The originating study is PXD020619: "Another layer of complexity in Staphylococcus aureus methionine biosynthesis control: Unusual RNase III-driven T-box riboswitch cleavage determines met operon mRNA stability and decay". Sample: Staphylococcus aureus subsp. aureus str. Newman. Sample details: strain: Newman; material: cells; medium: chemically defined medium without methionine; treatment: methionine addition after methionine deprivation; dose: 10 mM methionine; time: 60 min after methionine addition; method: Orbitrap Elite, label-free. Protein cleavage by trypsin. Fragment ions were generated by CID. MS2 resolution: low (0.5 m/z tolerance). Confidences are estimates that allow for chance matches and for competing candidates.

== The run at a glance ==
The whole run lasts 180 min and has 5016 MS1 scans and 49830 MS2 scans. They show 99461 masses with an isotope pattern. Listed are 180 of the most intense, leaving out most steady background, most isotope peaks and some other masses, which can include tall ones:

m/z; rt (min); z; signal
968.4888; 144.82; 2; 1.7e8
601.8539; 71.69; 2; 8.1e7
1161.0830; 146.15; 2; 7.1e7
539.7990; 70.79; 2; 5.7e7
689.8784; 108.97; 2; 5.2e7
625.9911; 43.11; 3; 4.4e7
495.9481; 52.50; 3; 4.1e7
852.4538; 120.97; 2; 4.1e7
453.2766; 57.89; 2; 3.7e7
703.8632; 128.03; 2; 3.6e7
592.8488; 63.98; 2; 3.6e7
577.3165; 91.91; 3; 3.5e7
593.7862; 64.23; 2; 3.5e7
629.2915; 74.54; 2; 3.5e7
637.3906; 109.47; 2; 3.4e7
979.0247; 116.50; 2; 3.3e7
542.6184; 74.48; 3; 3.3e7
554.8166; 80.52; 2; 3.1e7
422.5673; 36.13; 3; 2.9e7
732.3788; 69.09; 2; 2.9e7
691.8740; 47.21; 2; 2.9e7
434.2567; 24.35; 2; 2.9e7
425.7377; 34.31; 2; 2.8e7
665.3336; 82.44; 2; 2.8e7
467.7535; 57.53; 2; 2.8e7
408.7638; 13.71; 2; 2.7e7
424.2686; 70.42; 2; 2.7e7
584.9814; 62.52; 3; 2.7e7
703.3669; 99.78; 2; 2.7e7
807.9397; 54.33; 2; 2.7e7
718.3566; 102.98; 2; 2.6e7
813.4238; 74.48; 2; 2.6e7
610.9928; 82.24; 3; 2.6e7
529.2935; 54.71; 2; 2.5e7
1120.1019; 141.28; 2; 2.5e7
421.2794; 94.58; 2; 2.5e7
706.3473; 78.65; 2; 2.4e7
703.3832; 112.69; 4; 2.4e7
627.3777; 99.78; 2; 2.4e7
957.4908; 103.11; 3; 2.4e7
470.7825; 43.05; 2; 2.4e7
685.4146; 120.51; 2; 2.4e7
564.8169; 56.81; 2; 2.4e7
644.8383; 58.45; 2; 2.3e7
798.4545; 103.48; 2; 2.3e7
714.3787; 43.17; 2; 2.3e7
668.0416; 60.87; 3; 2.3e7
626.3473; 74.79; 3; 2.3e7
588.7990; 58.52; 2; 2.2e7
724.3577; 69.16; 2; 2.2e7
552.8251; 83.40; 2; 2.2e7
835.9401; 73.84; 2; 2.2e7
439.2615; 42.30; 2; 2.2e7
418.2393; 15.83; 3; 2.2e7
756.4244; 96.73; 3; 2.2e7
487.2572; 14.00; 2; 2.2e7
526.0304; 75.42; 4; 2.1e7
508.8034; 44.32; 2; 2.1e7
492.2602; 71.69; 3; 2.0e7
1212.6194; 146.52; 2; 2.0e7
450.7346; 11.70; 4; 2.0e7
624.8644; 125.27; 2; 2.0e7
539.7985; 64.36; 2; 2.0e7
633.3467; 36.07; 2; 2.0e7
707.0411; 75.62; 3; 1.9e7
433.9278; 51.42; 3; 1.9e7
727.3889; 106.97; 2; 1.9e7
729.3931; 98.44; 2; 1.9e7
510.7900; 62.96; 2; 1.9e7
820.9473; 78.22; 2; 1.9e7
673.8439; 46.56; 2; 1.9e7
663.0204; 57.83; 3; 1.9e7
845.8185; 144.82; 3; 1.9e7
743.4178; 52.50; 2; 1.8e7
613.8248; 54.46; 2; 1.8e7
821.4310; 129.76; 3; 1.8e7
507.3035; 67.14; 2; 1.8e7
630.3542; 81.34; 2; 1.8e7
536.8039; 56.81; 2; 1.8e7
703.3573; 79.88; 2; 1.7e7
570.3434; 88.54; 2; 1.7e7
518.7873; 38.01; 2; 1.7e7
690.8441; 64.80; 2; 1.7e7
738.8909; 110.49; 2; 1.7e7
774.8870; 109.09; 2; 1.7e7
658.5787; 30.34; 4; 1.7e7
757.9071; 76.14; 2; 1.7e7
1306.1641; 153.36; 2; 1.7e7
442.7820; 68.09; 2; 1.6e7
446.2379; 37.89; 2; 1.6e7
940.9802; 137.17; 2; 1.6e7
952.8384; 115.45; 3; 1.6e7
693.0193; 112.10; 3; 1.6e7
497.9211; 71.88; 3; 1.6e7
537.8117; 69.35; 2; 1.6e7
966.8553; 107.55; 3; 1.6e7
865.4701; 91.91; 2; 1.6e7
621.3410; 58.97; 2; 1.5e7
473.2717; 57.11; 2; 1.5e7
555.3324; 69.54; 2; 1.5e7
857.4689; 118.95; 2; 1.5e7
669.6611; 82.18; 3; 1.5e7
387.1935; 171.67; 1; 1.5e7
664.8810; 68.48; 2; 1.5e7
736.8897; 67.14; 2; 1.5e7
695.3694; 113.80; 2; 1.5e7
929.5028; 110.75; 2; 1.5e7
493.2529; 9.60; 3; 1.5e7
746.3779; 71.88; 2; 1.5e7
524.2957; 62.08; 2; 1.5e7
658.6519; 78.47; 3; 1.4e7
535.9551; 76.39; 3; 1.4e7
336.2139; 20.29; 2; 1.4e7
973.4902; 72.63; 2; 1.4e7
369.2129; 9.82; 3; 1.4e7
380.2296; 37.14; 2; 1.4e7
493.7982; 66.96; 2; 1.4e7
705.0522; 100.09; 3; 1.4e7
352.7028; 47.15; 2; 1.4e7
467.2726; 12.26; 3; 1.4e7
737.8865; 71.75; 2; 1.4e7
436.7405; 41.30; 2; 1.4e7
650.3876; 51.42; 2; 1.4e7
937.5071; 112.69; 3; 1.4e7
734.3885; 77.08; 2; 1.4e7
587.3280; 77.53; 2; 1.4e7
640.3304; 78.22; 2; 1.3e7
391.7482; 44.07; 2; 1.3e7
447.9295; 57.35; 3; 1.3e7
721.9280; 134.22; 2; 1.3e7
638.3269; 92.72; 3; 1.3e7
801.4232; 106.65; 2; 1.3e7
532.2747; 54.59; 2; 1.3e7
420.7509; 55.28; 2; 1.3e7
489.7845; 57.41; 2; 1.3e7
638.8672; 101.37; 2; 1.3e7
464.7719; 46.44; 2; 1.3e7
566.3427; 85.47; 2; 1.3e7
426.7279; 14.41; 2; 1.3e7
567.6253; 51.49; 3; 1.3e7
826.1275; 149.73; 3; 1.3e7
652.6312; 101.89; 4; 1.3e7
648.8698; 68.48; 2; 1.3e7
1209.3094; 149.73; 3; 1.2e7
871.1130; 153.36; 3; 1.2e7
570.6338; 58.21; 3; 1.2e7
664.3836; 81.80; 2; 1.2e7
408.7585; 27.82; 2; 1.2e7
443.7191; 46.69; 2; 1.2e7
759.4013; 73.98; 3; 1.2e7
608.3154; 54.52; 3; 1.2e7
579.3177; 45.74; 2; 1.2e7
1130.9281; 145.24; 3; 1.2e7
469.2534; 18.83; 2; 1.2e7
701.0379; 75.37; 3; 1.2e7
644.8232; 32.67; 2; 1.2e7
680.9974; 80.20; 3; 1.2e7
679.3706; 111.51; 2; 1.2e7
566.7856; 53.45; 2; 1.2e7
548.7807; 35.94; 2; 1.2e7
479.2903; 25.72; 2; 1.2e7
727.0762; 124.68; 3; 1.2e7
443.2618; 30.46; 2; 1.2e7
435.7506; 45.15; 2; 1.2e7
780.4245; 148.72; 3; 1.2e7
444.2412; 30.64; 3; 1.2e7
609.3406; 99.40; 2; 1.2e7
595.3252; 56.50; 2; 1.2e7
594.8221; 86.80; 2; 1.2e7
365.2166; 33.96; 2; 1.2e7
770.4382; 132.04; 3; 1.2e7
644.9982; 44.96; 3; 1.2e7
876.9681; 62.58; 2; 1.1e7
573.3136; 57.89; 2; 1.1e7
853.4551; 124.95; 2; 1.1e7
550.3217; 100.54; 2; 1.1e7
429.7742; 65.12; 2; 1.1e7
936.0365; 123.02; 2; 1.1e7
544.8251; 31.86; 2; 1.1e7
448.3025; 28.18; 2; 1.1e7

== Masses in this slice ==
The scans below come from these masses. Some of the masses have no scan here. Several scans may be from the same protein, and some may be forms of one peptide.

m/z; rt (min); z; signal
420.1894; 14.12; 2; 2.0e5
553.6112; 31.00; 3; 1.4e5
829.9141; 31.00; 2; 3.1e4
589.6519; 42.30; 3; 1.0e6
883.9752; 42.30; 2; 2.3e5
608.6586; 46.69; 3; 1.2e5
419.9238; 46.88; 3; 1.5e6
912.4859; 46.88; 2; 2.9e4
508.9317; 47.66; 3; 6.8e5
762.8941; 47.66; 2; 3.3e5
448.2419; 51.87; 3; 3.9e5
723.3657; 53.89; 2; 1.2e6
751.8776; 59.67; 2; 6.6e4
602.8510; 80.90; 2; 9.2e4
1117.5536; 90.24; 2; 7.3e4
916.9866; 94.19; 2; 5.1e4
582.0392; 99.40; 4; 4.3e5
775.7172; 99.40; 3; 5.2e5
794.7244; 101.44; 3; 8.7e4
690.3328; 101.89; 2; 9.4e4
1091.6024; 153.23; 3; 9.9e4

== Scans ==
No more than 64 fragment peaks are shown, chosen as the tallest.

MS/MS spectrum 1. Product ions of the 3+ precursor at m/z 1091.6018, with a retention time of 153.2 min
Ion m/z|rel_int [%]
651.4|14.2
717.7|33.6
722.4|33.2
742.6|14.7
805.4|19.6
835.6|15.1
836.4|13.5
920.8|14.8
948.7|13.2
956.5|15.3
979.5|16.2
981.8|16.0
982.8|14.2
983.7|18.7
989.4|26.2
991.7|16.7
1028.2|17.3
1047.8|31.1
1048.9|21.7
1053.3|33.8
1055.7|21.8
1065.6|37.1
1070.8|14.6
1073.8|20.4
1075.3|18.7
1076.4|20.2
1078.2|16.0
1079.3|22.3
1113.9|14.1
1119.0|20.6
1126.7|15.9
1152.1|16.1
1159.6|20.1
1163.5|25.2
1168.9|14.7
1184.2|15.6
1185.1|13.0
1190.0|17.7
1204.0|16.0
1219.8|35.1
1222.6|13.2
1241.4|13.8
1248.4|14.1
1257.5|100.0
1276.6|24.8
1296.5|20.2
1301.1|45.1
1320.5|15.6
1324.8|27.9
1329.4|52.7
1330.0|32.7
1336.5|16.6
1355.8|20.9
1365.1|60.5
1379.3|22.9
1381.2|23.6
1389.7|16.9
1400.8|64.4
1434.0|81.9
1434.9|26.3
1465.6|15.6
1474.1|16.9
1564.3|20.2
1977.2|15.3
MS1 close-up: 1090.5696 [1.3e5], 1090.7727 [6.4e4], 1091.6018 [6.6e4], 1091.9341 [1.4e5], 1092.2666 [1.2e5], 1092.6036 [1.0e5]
Peak assignments:
y5 651.4
y6 722.4
y7 835.6
y8 948.7
y9 1047.8
y13 1434.0
y13^2+ 717.7
y18 1977.2
y18^2+ 989.4
y19^2+ 1053.3
y21^2+ 1159.6
y23^2+ 1257.5
y24^2+ 1301.1
y25^2+ 1329.4
y26^2+ 1365.1
y28^2+ 1474.1
b12 1055.7
b13 1168.9
b17^2+ 805.4
b19^2+ 920.8
b22^2+ 1078.2
b23^2+ 1113.9
b24^2+ 1163.5
b25^2+ 1219.8
b26^2+ 1276.6
b31^2+ 1564.3
y23-18^2+ 1248.4
y25-18^2+ 1320.5
y26-18^2+ 1355.8
b9-18 742.6
y9 M+1 1048.9
y13 M+1 1434.9
Assignment: LAAAFAAGSPVVLKPSEETPFAAVILAEIFDK (99%)
From: Putative aldehyde dehydrogenase (SAV2122, Q99SD6)

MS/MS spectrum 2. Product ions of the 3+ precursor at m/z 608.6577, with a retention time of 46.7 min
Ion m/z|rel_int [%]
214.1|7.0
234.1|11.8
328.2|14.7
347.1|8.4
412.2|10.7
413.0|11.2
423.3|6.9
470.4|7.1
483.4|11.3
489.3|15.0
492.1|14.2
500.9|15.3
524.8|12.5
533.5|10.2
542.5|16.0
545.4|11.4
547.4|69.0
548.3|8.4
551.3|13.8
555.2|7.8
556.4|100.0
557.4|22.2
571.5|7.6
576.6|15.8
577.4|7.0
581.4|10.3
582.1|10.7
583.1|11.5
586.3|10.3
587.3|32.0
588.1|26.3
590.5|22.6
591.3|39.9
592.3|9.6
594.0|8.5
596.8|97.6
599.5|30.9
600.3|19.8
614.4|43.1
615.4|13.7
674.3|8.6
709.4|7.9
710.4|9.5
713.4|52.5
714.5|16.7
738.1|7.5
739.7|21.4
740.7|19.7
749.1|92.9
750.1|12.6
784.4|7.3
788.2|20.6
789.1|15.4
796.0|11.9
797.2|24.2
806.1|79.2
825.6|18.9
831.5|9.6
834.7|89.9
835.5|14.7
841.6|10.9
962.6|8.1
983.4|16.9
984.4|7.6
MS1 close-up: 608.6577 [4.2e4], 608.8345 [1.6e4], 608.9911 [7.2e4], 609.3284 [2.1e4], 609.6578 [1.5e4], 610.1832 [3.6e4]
Peak assignments:
y2 234.1
y3 347.1
y6 614.4
y7 713.4
y8 841.6
y14^2+ 749.1
y15^2+ 806.1
y16^2+ 834.7
b2 214.1
b3 328.2
b5 581.4
b6 710.4
b9 983.4
b10^2+ 556.4
b14^2+ 739.7
b15^2+ 796.0
b9-18^2+ 483.4
b10-18^2+ 547.4
b11-18^2+ 596.8
y6 M+1 615.4
y7 M+1 714.5
b9 M+1 984.4
Assignment: [Carbamidomethyl]-VGNPREDGTQVGPIISK (85%)
From: Putative aldehyde dehydrogenase (SAV2122, Q99SD6)

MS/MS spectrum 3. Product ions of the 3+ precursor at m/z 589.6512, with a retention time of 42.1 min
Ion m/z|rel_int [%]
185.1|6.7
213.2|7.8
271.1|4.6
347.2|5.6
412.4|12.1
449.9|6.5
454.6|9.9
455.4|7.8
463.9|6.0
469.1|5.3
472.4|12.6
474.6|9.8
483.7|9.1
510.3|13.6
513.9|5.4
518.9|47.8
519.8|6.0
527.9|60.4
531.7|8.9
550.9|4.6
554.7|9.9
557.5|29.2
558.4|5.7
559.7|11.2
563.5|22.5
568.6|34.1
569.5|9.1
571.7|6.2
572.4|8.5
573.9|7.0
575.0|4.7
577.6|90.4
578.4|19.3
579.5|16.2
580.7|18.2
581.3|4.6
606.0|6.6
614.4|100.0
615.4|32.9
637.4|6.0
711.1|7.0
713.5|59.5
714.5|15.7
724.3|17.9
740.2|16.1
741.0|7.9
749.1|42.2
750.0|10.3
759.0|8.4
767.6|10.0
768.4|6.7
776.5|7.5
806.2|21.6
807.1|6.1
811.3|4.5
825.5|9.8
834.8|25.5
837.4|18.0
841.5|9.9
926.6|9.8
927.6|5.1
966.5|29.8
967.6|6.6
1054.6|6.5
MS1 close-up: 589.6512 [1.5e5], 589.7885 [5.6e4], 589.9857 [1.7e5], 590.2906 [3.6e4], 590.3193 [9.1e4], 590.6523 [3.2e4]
Compared with scan 2, the neutral mass is about 57.02 Da lighter. Shared peaks include that scan's y3, y6, y7, y8, y14^2+, y15^2+ and y16^2+. Shifted by that mass, divided by the ion's charge: scan 2's b3 to 271.1, b9 to 926.6, b10^2+ to 527.9, b14^2+ to 711.1, b15^2+ to 767.6.
Peak assignments:
y3 347.2
y5 557.5
y6 614.4
y7 713.5
y8 841.5
y14^2+ 749.1
y15^2+ 806.2
y16^2+ 834.8
b3 271.1
b8 825.5
b9 926.6
b9^2+ 463.9
b10 1054.6
b10^2+ 527.9
b11^2+ 577.6
b12^2+ 606.0
b14^2+ 711.1
b15^2+ 767.6
y8-18^2+ 412.4
b10-18^2+ 518.9
b11-18^2+ 568.6
y5 M+1 558.4
y6 M+1 615.4
y7 M+1 714.5
b9 M+1 927.6
Assignment: VGNPREDGTQVGPIISK (99%)
From: Putative aldehyde dehydrogenase (SAV2122, Q99SD6)

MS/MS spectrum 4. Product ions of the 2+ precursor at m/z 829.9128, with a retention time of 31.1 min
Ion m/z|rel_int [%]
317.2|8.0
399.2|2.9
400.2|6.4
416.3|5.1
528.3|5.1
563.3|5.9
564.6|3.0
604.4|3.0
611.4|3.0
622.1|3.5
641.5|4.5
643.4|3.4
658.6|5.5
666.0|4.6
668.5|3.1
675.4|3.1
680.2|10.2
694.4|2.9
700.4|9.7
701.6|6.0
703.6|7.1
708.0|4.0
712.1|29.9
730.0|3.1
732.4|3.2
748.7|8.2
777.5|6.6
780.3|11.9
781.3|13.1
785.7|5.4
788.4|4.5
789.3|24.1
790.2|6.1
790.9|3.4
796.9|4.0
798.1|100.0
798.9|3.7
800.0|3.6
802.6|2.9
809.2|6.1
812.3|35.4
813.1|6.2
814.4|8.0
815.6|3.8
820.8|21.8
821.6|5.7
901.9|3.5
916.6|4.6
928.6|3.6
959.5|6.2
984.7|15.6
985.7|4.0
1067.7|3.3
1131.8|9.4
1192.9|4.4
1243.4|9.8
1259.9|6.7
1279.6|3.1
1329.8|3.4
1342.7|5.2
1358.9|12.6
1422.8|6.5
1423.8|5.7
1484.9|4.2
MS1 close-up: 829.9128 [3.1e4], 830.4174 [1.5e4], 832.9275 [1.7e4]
Peak assignments:
y3 317.2
y4 416.3
y5 563.3
y6 700.4
y7 814.4
y9 984.7
y10 1131.8
y11 1259.9
y12 1422.8
y12^2+ 712.1
y13^2+ 780.3
b3 400.2
b4 528.3
b5 675.4
b6 732.4
b8 959.5
b10 1243.4
b11 1342.7
b13 1484.9
prec-18^2+ 820.8
y7 M+1 815.6
y9 M+1 985.7
y12 M+1 1423.8
Assignment: VHYQM[Oxidation]GLNHFVAAR (99%)
From: Putative aldehyde dehydrogenase (SAV2122, Q99SD6)

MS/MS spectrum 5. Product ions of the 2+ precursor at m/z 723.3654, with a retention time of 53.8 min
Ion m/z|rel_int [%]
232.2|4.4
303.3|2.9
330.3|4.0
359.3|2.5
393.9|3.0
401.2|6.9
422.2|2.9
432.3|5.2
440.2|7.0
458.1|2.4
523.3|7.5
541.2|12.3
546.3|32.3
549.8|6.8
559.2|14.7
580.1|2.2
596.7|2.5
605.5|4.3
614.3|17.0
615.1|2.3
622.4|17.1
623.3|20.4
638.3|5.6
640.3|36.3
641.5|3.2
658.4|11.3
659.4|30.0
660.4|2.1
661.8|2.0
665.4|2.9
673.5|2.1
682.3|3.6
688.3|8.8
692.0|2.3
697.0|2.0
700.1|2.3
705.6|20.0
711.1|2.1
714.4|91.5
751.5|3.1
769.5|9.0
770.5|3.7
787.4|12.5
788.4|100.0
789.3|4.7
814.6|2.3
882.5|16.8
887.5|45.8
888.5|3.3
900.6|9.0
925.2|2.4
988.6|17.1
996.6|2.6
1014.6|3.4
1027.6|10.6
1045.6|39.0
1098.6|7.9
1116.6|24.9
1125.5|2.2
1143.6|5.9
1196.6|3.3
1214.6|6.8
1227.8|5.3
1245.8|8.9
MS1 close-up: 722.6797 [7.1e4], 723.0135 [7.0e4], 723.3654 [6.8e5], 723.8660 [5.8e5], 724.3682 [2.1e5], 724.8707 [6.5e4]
Peak assignments:
y2 232.2
y3 303.3
y4 432.3
y5 546.3
y6 659.4
y7 788.4
y8 887.5
y9 988.6
y10 1045.6
y10^2+ 523.3
y11 1116.6
y12 1245.8
y12^2+ 623.3
b3 330.3
b4 401.2
b7 658.4
b8 787.4
b9 900.6
b10 1014.6
b11 1143.6
b12 1214.6
y10-18 1027.6
y11-18 1098.6
y12-18^2+ 614.3
b5-18 440.2
b6-18 541.2
b7-18 640.3
b8-18 769.5
b9-18 882.5
b10-18 996.6
b12-18 1196.6
b6 or y11^2+ 559.2
prec-18^2+ 714.4
b7-18 M+1 641.5
y6 M+1 660.4
y7 M+1 789.3
y8 M+1 888.5
Assignment: SIEAGTVEINEAGR (99%)
From: Putative aldehyde dehydrogenase (SAV2122, Q99SD6)

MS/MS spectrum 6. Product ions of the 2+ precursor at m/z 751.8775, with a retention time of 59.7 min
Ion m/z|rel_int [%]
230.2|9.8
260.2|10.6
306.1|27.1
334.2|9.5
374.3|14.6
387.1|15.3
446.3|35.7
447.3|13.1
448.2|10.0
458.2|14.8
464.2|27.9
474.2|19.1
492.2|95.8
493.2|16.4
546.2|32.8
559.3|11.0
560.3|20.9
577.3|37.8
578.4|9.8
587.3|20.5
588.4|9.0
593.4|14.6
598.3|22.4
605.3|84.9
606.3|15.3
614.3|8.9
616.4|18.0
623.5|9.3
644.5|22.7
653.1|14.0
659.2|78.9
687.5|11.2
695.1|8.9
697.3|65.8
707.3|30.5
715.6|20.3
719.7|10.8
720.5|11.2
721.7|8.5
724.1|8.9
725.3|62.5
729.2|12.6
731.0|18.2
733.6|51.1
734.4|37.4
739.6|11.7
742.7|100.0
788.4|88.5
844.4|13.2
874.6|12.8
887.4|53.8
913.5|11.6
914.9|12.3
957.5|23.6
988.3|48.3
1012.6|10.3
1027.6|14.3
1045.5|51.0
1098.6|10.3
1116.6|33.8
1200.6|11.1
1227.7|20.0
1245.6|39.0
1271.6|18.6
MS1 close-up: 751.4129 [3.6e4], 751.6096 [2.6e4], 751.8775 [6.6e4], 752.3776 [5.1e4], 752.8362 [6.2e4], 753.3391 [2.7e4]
Relative to scan 5, the neutral mass is about 57.02 Da heavier. Shared peaks include scan 5's y5, y6, y7, y8, y10, y11, y12 and y12^2+. Shifted by that mass: scan 5's b3 to 387.1, b4 to 458.2, b8 to 844.4, b9 to 957.5, b11 to 1200.6.
Peak assignments:
y5 546.2
y6 659.2
y7 788.4
y8 887.4
y10 1045.5
y11 1116.6
y12 1245.6
y12^2+ 623.5
b3 387.1
b4 458.2
b6 616.4
b8 844.4
b9 957.5
b11 1200.6
b12 1271.6
b6-18 598.3
b7-18 697.3
a2 230.2
prec-18^2+ 742.7
Assignment: [Carbamidomethyl]-SIEAGTVEINEAGR (65%)
From: Putative aldehyde dehydrogenase (SAV2122, Q99SD6), if the peptide is right

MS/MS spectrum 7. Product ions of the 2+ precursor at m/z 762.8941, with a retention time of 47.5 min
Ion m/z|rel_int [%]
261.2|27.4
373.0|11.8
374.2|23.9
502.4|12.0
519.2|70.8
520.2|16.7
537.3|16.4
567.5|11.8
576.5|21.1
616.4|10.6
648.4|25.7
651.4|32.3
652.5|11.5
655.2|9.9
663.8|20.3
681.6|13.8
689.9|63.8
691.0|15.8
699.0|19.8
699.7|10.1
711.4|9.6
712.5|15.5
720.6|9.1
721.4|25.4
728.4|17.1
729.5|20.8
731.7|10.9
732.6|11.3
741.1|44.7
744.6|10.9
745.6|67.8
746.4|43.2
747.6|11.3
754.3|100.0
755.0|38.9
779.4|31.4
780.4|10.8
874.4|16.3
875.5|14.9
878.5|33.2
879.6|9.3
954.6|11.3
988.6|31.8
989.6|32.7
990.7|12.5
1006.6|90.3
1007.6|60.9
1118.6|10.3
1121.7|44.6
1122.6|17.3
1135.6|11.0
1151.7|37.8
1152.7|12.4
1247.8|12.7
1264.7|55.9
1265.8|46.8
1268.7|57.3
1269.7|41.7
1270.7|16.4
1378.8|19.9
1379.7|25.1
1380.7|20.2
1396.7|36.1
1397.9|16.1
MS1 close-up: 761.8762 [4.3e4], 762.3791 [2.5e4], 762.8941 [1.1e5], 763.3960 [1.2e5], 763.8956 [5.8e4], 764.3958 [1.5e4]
Peak assignments:
y2 261.2
y3 374.2
y4 537.3
y5 651.4
y6 779.4
y7 878.5
y8 1006.6
y9 1121.7
y10 1268.7
y11 1396.7
y11^2+ 699.0
b4 519.2
b7 874.4
b8 988.6
b9 1151.7
b9^2+ 576.5
b10 1264.7
b11 1378.8
y11-17 1379.7
b4-17 502.4
b6-18 728.4
b6-17 729.5
b10-17 1247.8
b11^2+ or y11-18^2+ 689.9
prec-18^2+ 754.3
b4 M+1 520.2
y5 M+1 652.5
y6 M+1 780.4
y7 M+1 879.6
y8 M+1 1007.6
y9 M+1 1122.6
b9 M+1 1152.7
b10 M+1 1265.8
y10 M+1 1269.7
y11-17 M+1 1380.7
y11 M+1 1397.9
Assignment: KQFDQVQNYINK (99%)
From: Putative aldehyde dehydrogenase (SAV2122, Q99SD6)

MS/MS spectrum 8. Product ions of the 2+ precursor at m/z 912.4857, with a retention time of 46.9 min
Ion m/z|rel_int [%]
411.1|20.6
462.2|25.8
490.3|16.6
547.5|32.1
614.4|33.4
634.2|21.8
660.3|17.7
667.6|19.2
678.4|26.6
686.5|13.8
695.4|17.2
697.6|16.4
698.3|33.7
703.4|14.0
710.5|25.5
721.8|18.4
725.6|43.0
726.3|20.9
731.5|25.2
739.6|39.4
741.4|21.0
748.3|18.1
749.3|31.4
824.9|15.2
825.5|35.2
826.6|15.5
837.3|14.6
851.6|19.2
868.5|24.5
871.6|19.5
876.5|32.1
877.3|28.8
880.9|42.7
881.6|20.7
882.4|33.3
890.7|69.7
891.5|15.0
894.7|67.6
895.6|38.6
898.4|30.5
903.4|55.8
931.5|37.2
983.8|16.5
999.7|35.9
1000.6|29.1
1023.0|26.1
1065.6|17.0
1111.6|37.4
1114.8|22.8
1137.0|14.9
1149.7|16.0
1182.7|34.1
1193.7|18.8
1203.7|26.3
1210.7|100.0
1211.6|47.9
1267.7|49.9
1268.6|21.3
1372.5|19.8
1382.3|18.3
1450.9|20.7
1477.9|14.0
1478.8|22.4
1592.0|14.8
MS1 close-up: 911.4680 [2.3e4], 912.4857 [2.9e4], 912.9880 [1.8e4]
Peak assignments:
y6 614.4
y10 999.7
y11 1114.8
y14^2+ 749.3
b6 710.5
b7 825.5
b8 882.4
b10 1111.6
b11 1210.7
b12 1267.7
b14 1477.9
b14^2+ 739.6
b11-17 1193.7
prec-18^2+ 903.4
b7 M+1 826.6
y10 M+1 1000.6
b11 M+1 1211.6
b12 M+1 1268.6
Assignment: [Carbamidomethyl]-VGNPREDGTQVGPIISK (40%) or VGNPRE[Carbamidomethyl]DGTQVGPIISK (10%)
Too few site-determining ions to place the modification firmly.
From: Putative aldehyde dehydrogenase (SAV2122, Q99SD6), if the peptide is right

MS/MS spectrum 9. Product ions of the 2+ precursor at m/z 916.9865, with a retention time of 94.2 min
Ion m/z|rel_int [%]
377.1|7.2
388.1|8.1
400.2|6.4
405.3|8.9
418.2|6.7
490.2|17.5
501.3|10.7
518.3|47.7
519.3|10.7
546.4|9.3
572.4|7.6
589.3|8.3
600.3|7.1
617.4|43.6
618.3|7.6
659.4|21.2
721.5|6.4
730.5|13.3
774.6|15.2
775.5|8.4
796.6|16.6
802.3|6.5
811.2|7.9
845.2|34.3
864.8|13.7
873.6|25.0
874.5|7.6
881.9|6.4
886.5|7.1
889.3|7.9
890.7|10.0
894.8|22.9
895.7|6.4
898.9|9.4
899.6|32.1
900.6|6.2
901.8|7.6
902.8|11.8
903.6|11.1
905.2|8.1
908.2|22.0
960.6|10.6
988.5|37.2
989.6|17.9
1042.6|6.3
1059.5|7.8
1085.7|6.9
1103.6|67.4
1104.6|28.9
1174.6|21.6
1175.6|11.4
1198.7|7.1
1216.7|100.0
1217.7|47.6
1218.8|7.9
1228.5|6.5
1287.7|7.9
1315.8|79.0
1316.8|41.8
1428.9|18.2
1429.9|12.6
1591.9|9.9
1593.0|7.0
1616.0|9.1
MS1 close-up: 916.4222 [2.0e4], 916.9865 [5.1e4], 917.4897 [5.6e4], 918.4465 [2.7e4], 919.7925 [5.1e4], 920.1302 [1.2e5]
Peak assignments:
y4 418.2
y5 546.4
y6 659.4
y7 774.6
y8 873.6
y9 988.5
y10 1103.6
y11 1216.7
y12 1315.8
y13 1428.9
y14 1591.9
y14^2+ 796.6
y15^2+ 845.2
b3 405.3
b4 518.3
b5 617.4
b6 730.5
b8 960.6
b9 1059.5
b10 1174.6
b11 1287.7
y4-18 400.2
y10-18 1085.7
y11-18 1198.7
b4-17 501.3
b9-17 1042.6
a5 589.3
prec-18^2+ 908.2
b4 M+1 519.3
b5 M+1 618.3
y7 M+1 775.5
y8 M+1 874.5
y9 M+1 989.6
y10 M+1 1104.6
b10 M+1 1175.6
y11 M+1 1217.7
y12 M+1 1316.8
y13 M+1 1429.9
y14 M+1 1593.0
Assignment: [Carbamidomethyl]-SPYIVLDDVDIKEAAK (70%)
From: Putative aldehyde dehydrogenase (SAV2122, Q99SD6), if the peptide is right

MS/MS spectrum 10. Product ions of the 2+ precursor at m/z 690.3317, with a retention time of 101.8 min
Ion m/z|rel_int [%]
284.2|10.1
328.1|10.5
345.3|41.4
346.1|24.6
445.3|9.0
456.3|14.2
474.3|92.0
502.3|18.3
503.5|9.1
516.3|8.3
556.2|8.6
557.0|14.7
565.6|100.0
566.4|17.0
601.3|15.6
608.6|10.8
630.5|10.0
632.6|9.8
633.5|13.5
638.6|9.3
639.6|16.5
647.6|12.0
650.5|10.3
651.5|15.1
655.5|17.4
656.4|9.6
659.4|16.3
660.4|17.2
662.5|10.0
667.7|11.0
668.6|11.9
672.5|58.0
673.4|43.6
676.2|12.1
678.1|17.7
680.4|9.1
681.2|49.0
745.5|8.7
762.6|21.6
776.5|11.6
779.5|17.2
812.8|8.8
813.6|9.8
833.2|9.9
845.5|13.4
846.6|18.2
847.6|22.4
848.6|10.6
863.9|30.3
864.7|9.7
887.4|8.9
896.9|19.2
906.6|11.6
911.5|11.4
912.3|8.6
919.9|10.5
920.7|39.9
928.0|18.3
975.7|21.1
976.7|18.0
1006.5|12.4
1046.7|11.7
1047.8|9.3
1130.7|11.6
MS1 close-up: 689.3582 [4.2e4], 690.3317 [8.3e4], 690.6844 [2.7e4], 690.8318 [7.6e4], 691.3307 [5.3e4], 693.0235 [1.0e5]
Peak assignments:
y5 651.5
y6 779.5
b4 502.3
b5 601.3
a4 474.3
b8 or y8 1006.5
prec-18^2+ 681.2
Assignment: [Gln->pyro-Glu]-QFDQVQNYINK (90%)
From: Putative aldehyde dehydrogenase (SAV2122, Q99SD6)

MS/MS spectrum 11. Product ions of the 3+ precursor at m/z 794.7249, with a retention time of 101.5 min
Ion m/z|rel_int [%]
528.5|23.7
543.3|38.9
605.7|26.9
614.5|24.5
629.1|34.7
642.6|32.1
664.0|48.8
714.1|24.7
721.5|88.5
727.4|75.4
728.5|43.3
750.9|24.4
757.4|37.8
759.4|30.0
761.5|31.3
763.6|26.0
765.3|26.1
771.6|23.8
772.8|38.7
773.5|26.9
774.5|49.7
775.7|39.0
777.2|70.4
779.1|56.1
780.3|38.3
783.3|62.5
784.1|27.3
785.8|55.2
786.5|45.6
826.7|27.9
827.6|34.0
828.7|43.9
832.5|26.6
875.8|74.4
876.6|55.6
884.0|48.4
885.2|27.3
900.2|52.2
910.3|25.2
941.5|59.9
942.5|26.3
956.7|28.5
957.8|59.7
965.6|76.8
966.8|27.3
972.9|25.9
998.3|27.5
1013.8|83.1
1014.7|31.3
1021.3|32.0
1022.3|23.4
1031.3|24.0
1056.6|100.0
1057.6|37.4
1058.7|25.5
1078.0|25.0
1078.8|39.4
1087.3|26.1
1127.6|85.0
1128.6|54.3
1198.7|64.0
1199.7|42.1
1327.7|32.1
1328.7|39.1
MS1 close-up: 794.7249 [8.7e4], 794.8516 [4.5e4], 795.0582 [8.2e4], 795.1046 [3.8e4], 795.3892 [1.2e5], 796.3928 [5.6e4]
Peak assignments:
y5 727.4
y6 826.7
y7 941.5
y8 1056.6
y9 1127.6
y10 1198.7
y11 1327.7
y12^2+ 714.1
y18^2+ 1013.8
y19^2+ 1078.0
b5 543.3
b6 642.6
b7 757.4
b9 956.7
b10^2+ 528.5
b13^2+ 664.0
b14^2+ 721.5
b15^2+ 779.1
b16^2+ 828.7
b17^2+ 910.3
b19^2+ 1031.3
y5 M+1 728.5
y7 M+1 942.5
y8 M+1 1057.6
y9 M+1 1128.6
y10 M+1 1199.7
Assignment: [Carbamidomethyl]-GNKADVDKAVEAADDVYLEFR (60%) or GNK[Carbamidomethyl]ADVDKAVEAADDVYLEFR (5%)
Too few site-determining ions to place the modification firmly.
From: Putative aldehyde dehydrogenase (SAV2122, Q99SD6), if the peptide is right

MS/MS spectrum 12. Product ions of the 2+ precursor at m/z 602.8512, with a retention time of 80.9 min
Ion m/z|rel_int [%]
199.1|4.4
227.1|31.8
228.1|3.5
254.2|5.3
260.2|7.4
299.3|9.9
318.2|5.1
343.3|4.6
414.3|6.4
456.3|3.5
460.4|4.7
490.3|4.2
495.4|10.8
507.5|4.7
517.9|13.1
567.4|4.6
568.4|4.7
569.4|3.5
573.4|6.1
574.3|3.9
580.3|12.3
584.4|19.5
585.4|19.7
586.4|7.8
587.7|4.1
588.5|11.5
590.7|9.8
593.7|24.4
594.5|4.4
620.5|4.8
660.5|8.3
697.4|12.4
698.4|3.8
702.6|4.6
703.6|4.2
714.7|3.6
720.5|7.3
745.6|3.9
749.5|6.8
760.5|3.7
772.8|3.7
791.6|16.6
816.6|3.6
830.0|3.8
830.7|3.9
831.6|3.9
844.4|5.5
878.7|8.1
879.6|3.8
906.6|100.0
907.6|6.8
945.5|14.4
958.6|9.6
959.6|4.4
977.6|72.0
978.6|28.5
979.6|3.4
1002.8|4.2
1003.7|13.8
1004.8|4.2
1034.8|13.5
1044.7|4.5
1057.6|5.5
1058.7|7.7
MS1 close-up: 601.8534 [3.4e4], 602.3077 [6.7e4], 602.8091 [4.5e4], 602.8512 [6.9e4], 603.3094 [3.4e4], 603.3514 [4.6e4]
Peak assignments:
y2 260.2
y4 460.4
y5 573.4
y6 720.5
y7 791.6
y8 906.6
y9 1034.8
y9^2+ 517.9
b2 299.3
b3 414.3
b6 745.6
b7 816.6
b8 945.5
b9 1058.7
prec-18^2+ 593.7
y8 M+1 907.6
Assignment: [Carbamidomethyl]-IKDAFLAELK (85%)
From: Putative aldehyde dehydrogenase (SAV2122, Q99SD6)

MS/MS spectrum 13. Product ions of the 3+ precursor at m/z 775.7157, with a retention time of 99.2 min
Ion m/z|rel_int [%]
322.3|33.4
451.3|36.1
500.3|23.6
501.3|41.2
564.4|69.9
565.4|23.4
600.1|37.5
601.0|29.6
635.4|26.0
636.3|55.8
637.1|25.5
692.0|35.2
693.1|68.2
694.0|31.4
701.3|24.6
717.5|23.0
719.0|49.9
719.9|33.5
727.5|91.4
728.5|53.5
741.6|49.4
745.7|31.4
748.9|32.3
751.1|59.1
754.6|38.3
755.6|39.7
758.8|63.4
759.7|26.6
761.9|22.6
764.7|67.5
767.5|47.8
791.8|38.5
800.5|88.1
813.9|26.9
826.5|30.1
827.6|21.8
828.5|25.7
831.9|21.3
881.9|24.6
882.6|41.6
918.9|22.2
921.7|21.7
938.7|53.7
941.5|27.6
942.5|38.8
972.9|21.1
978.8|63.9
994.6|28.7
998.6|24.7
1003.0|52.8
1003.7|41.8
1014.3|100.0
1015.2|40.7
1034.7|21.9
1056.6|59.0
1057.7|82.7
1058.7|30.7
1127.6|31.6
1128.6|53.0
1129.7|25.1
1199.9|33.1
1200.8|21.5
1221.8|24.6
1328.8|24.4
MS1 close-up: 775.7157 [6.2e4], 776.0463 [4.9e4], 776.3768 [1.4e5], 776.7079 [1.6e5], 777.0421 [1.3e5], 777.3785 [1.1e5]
Peak assignments:
y2 322.3
y3 451.3
y4 564.4
y5 727.5
y6 826.5
y7 941.5
y8 1056.6
y14^2+ 813.9
y19^3+ 719.0
b8 828.5
b10 998.6
b13^2+ 635.4
b14^2+ 693.1
b17^2+ 881.9
b12^2+ or y10^2+ 600.1
y9 or b11 1127.6
y4 M+1 565.4
y5 M+1 728.5
Assignment: GNKADVDKAVEAADDVYLEFR (99%)
From: Putative aldehyde dehydrogenase (SAV2122, Q99SD6)

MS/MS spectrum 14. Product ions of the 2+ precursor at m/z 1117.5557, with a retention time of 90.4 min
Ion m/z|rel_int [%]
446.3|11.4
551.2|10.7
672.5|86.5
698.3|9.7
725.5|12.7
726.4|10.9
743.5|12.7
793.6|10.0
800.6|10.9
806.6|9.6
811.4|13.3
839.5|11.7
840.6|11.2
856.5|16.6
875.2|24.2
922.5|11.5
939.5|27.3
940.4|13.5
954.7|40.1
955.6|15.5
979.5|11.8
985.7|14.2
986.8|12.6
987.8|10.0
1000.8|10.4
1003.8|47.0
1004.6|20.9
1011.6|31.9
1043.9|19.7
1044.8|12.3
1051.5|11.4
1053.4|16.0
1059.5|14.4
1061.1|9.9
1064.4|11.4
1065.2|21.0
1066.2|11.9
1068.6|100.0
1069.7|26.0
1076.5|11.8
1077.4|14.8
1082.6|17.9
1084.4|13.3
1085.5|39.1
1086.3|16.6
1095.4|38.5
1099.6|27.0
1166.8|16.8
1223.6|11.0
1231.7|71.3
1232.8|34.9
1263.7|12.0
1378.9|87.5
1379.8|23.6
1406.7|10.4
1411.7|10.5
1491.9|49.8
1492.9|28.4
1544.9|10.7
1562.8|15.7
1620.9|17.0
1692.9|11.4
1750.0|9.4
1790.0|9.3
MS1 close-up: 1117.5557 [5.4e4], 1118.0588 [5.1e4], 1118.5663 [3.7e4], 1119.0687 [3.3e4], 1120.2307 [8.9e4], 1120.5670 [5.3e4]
Peak assignments:
y4 446.3
y6 672.5
y7 800.6
y9 954.7
y10 1011.6
y11 1068.6
y12 1231.7
y13 1378.9
y14 1491.9
y15 1620.9
y17^2+ 875.2
y18^2+ 939.5
b7 743.5
b8 856.5
b10 1166.8
b11 1223.6
b15 1562.8
b7-18 725.5
b15-18 1544.9
a14 1406.7
y9 M+1 955.6
y11 M+1 1069.7
y12 M+1 1232.8
y13 M+1 1379.8
y14 M+1 1492.9
Assignment: [Carbamidomethyl]-GIEEGAELFYGGPGKPEGLEK (30%) or GIE[Carbamidomethyl]EGAELFYGGPGKPEGLEK (25%)
Too few site-determining ions to place the modification firmly.
From: Putative aldehyde dehydrogenase (SAV2122, Q99SD6), if the peptide is right

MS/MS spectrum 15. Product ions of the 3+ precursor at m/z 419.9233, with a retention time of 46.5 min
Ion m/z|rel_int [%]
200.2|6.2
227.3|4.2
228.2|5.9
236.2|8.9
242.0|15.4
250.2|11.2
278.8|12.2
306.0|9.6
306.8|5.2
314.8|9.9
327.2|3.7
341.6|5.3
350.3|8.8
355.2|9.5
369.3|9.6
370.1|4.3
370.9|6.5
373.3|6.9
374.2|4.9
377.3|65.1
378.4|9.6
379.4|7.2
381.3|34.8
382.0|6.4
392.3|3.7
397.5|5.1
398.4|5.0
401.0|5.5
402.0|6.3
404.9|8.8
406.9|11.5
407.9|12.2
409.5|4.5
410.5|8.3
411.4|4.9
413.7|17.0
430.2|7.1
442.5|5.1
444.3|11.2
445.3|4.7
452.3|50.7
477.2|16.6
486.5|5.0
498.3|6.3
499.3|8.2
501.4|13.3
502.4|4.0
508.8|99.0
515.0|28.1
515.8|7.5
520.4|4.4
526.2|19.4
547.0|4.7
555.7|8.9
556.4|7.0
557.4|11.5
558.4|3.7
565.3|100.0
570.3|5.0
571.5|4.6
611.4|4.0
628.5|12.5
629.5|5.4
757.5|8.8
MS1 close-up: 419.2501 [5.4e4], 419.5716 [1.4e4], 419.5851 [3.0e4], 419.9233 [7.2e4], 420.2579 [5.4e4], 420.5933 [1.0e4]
Peak assignments:
y9^2+ 508.8
y10^2+ 565.3
y10^3+ 377.3
b8^2+ 444.3
Assignment: KIKDAFLAE[Dehydrated]LK (80%)
From: Putative aldehyde dehydrogenase (SAV2122, Q99SD6), if the peptide is right

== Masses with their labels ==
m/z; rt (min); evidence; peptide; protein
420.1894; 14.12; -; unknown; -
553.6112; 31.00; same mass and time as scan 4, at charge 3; VHYQM[Oxidation]GLNHFVAAR; SAV2122
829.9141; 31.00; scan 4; VHYQM[Oxidation]GLNHFVAAR; SAV2122
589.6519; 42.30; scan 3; VGNPREDGTQVGPIISK; SAV2122
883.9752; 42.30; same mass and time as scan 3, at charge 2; VGNPREDGTQVGPIISK; SAV2122
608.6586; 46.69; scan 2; [Carbamidomethyl]-VGNPREDGTQVGPIISK; SAV2122
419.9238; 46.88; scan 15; KIKDAFLAE[Dehydrated]LK (uncertain); SAV2122, if the peptide is right
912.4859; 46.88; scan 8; [Carbamidomethyl]-VGNPREDGTQVGPIISK (only a guess); SAV2122, if the peptide is right
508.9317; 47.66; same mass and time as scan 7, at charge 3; KQFDQVQNYINK; SAV2122
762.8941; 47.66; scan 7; KQFDQVQNYINK; SAV2122
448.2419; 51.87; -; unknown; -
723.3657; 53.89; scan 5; SIEAGTVEINEAGR; SAV2122
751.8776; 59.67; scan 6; [Carbamidomethyl]-SIEAGTVEINEAGR (uncertain); SAV2122, if the peptide is right
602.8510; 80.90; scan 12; [Carbamidomethyl]-IKDAFLAELK; SAV2122
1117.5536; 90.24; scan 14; [Carbamidomethyl]-GIEEGAELFYGGPGKPEGLEK (only a guess); SAV2122, if the peptide is right
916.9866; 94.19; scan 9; [Carbamidomethyl]-SPYIVLDDVDIKEAAK (uncertain); SAV2122, if the peptide is right
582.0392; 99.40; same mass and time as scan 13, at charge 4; GNKADVDKAVEAADDVYLEFR; SAV2122
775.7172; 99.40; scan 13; GNKADVDKAVEAADDVYLEFR; SAV2122
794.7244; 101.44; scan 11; [Carbamidomethyl]-GNKADVDKAVEAADDVYLEFR (uncertain); SAV2122, if the peptide is right
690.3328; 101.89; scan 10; [Gln->pyro-Glu]-QFDQVQNYINK; SAV2122
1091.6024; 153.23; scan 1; LAAAFAAGSPVVLKPSEETPFAAVILAEIFDK; SAV2122

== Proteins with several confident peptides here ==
- Scans 1, 2, 3, 4, 5, 7, 10, 12 and 13: 8 peptides of Putative aldehyde dehydrogenase (SAV2122, Q99SD6). These scans cover residues 39-59, 102-115, 157-188, 291-300, 308-336 and 425-438 of its 475 residues. Scans 6, 8, 9, 11, 14 and 15 may belong here too.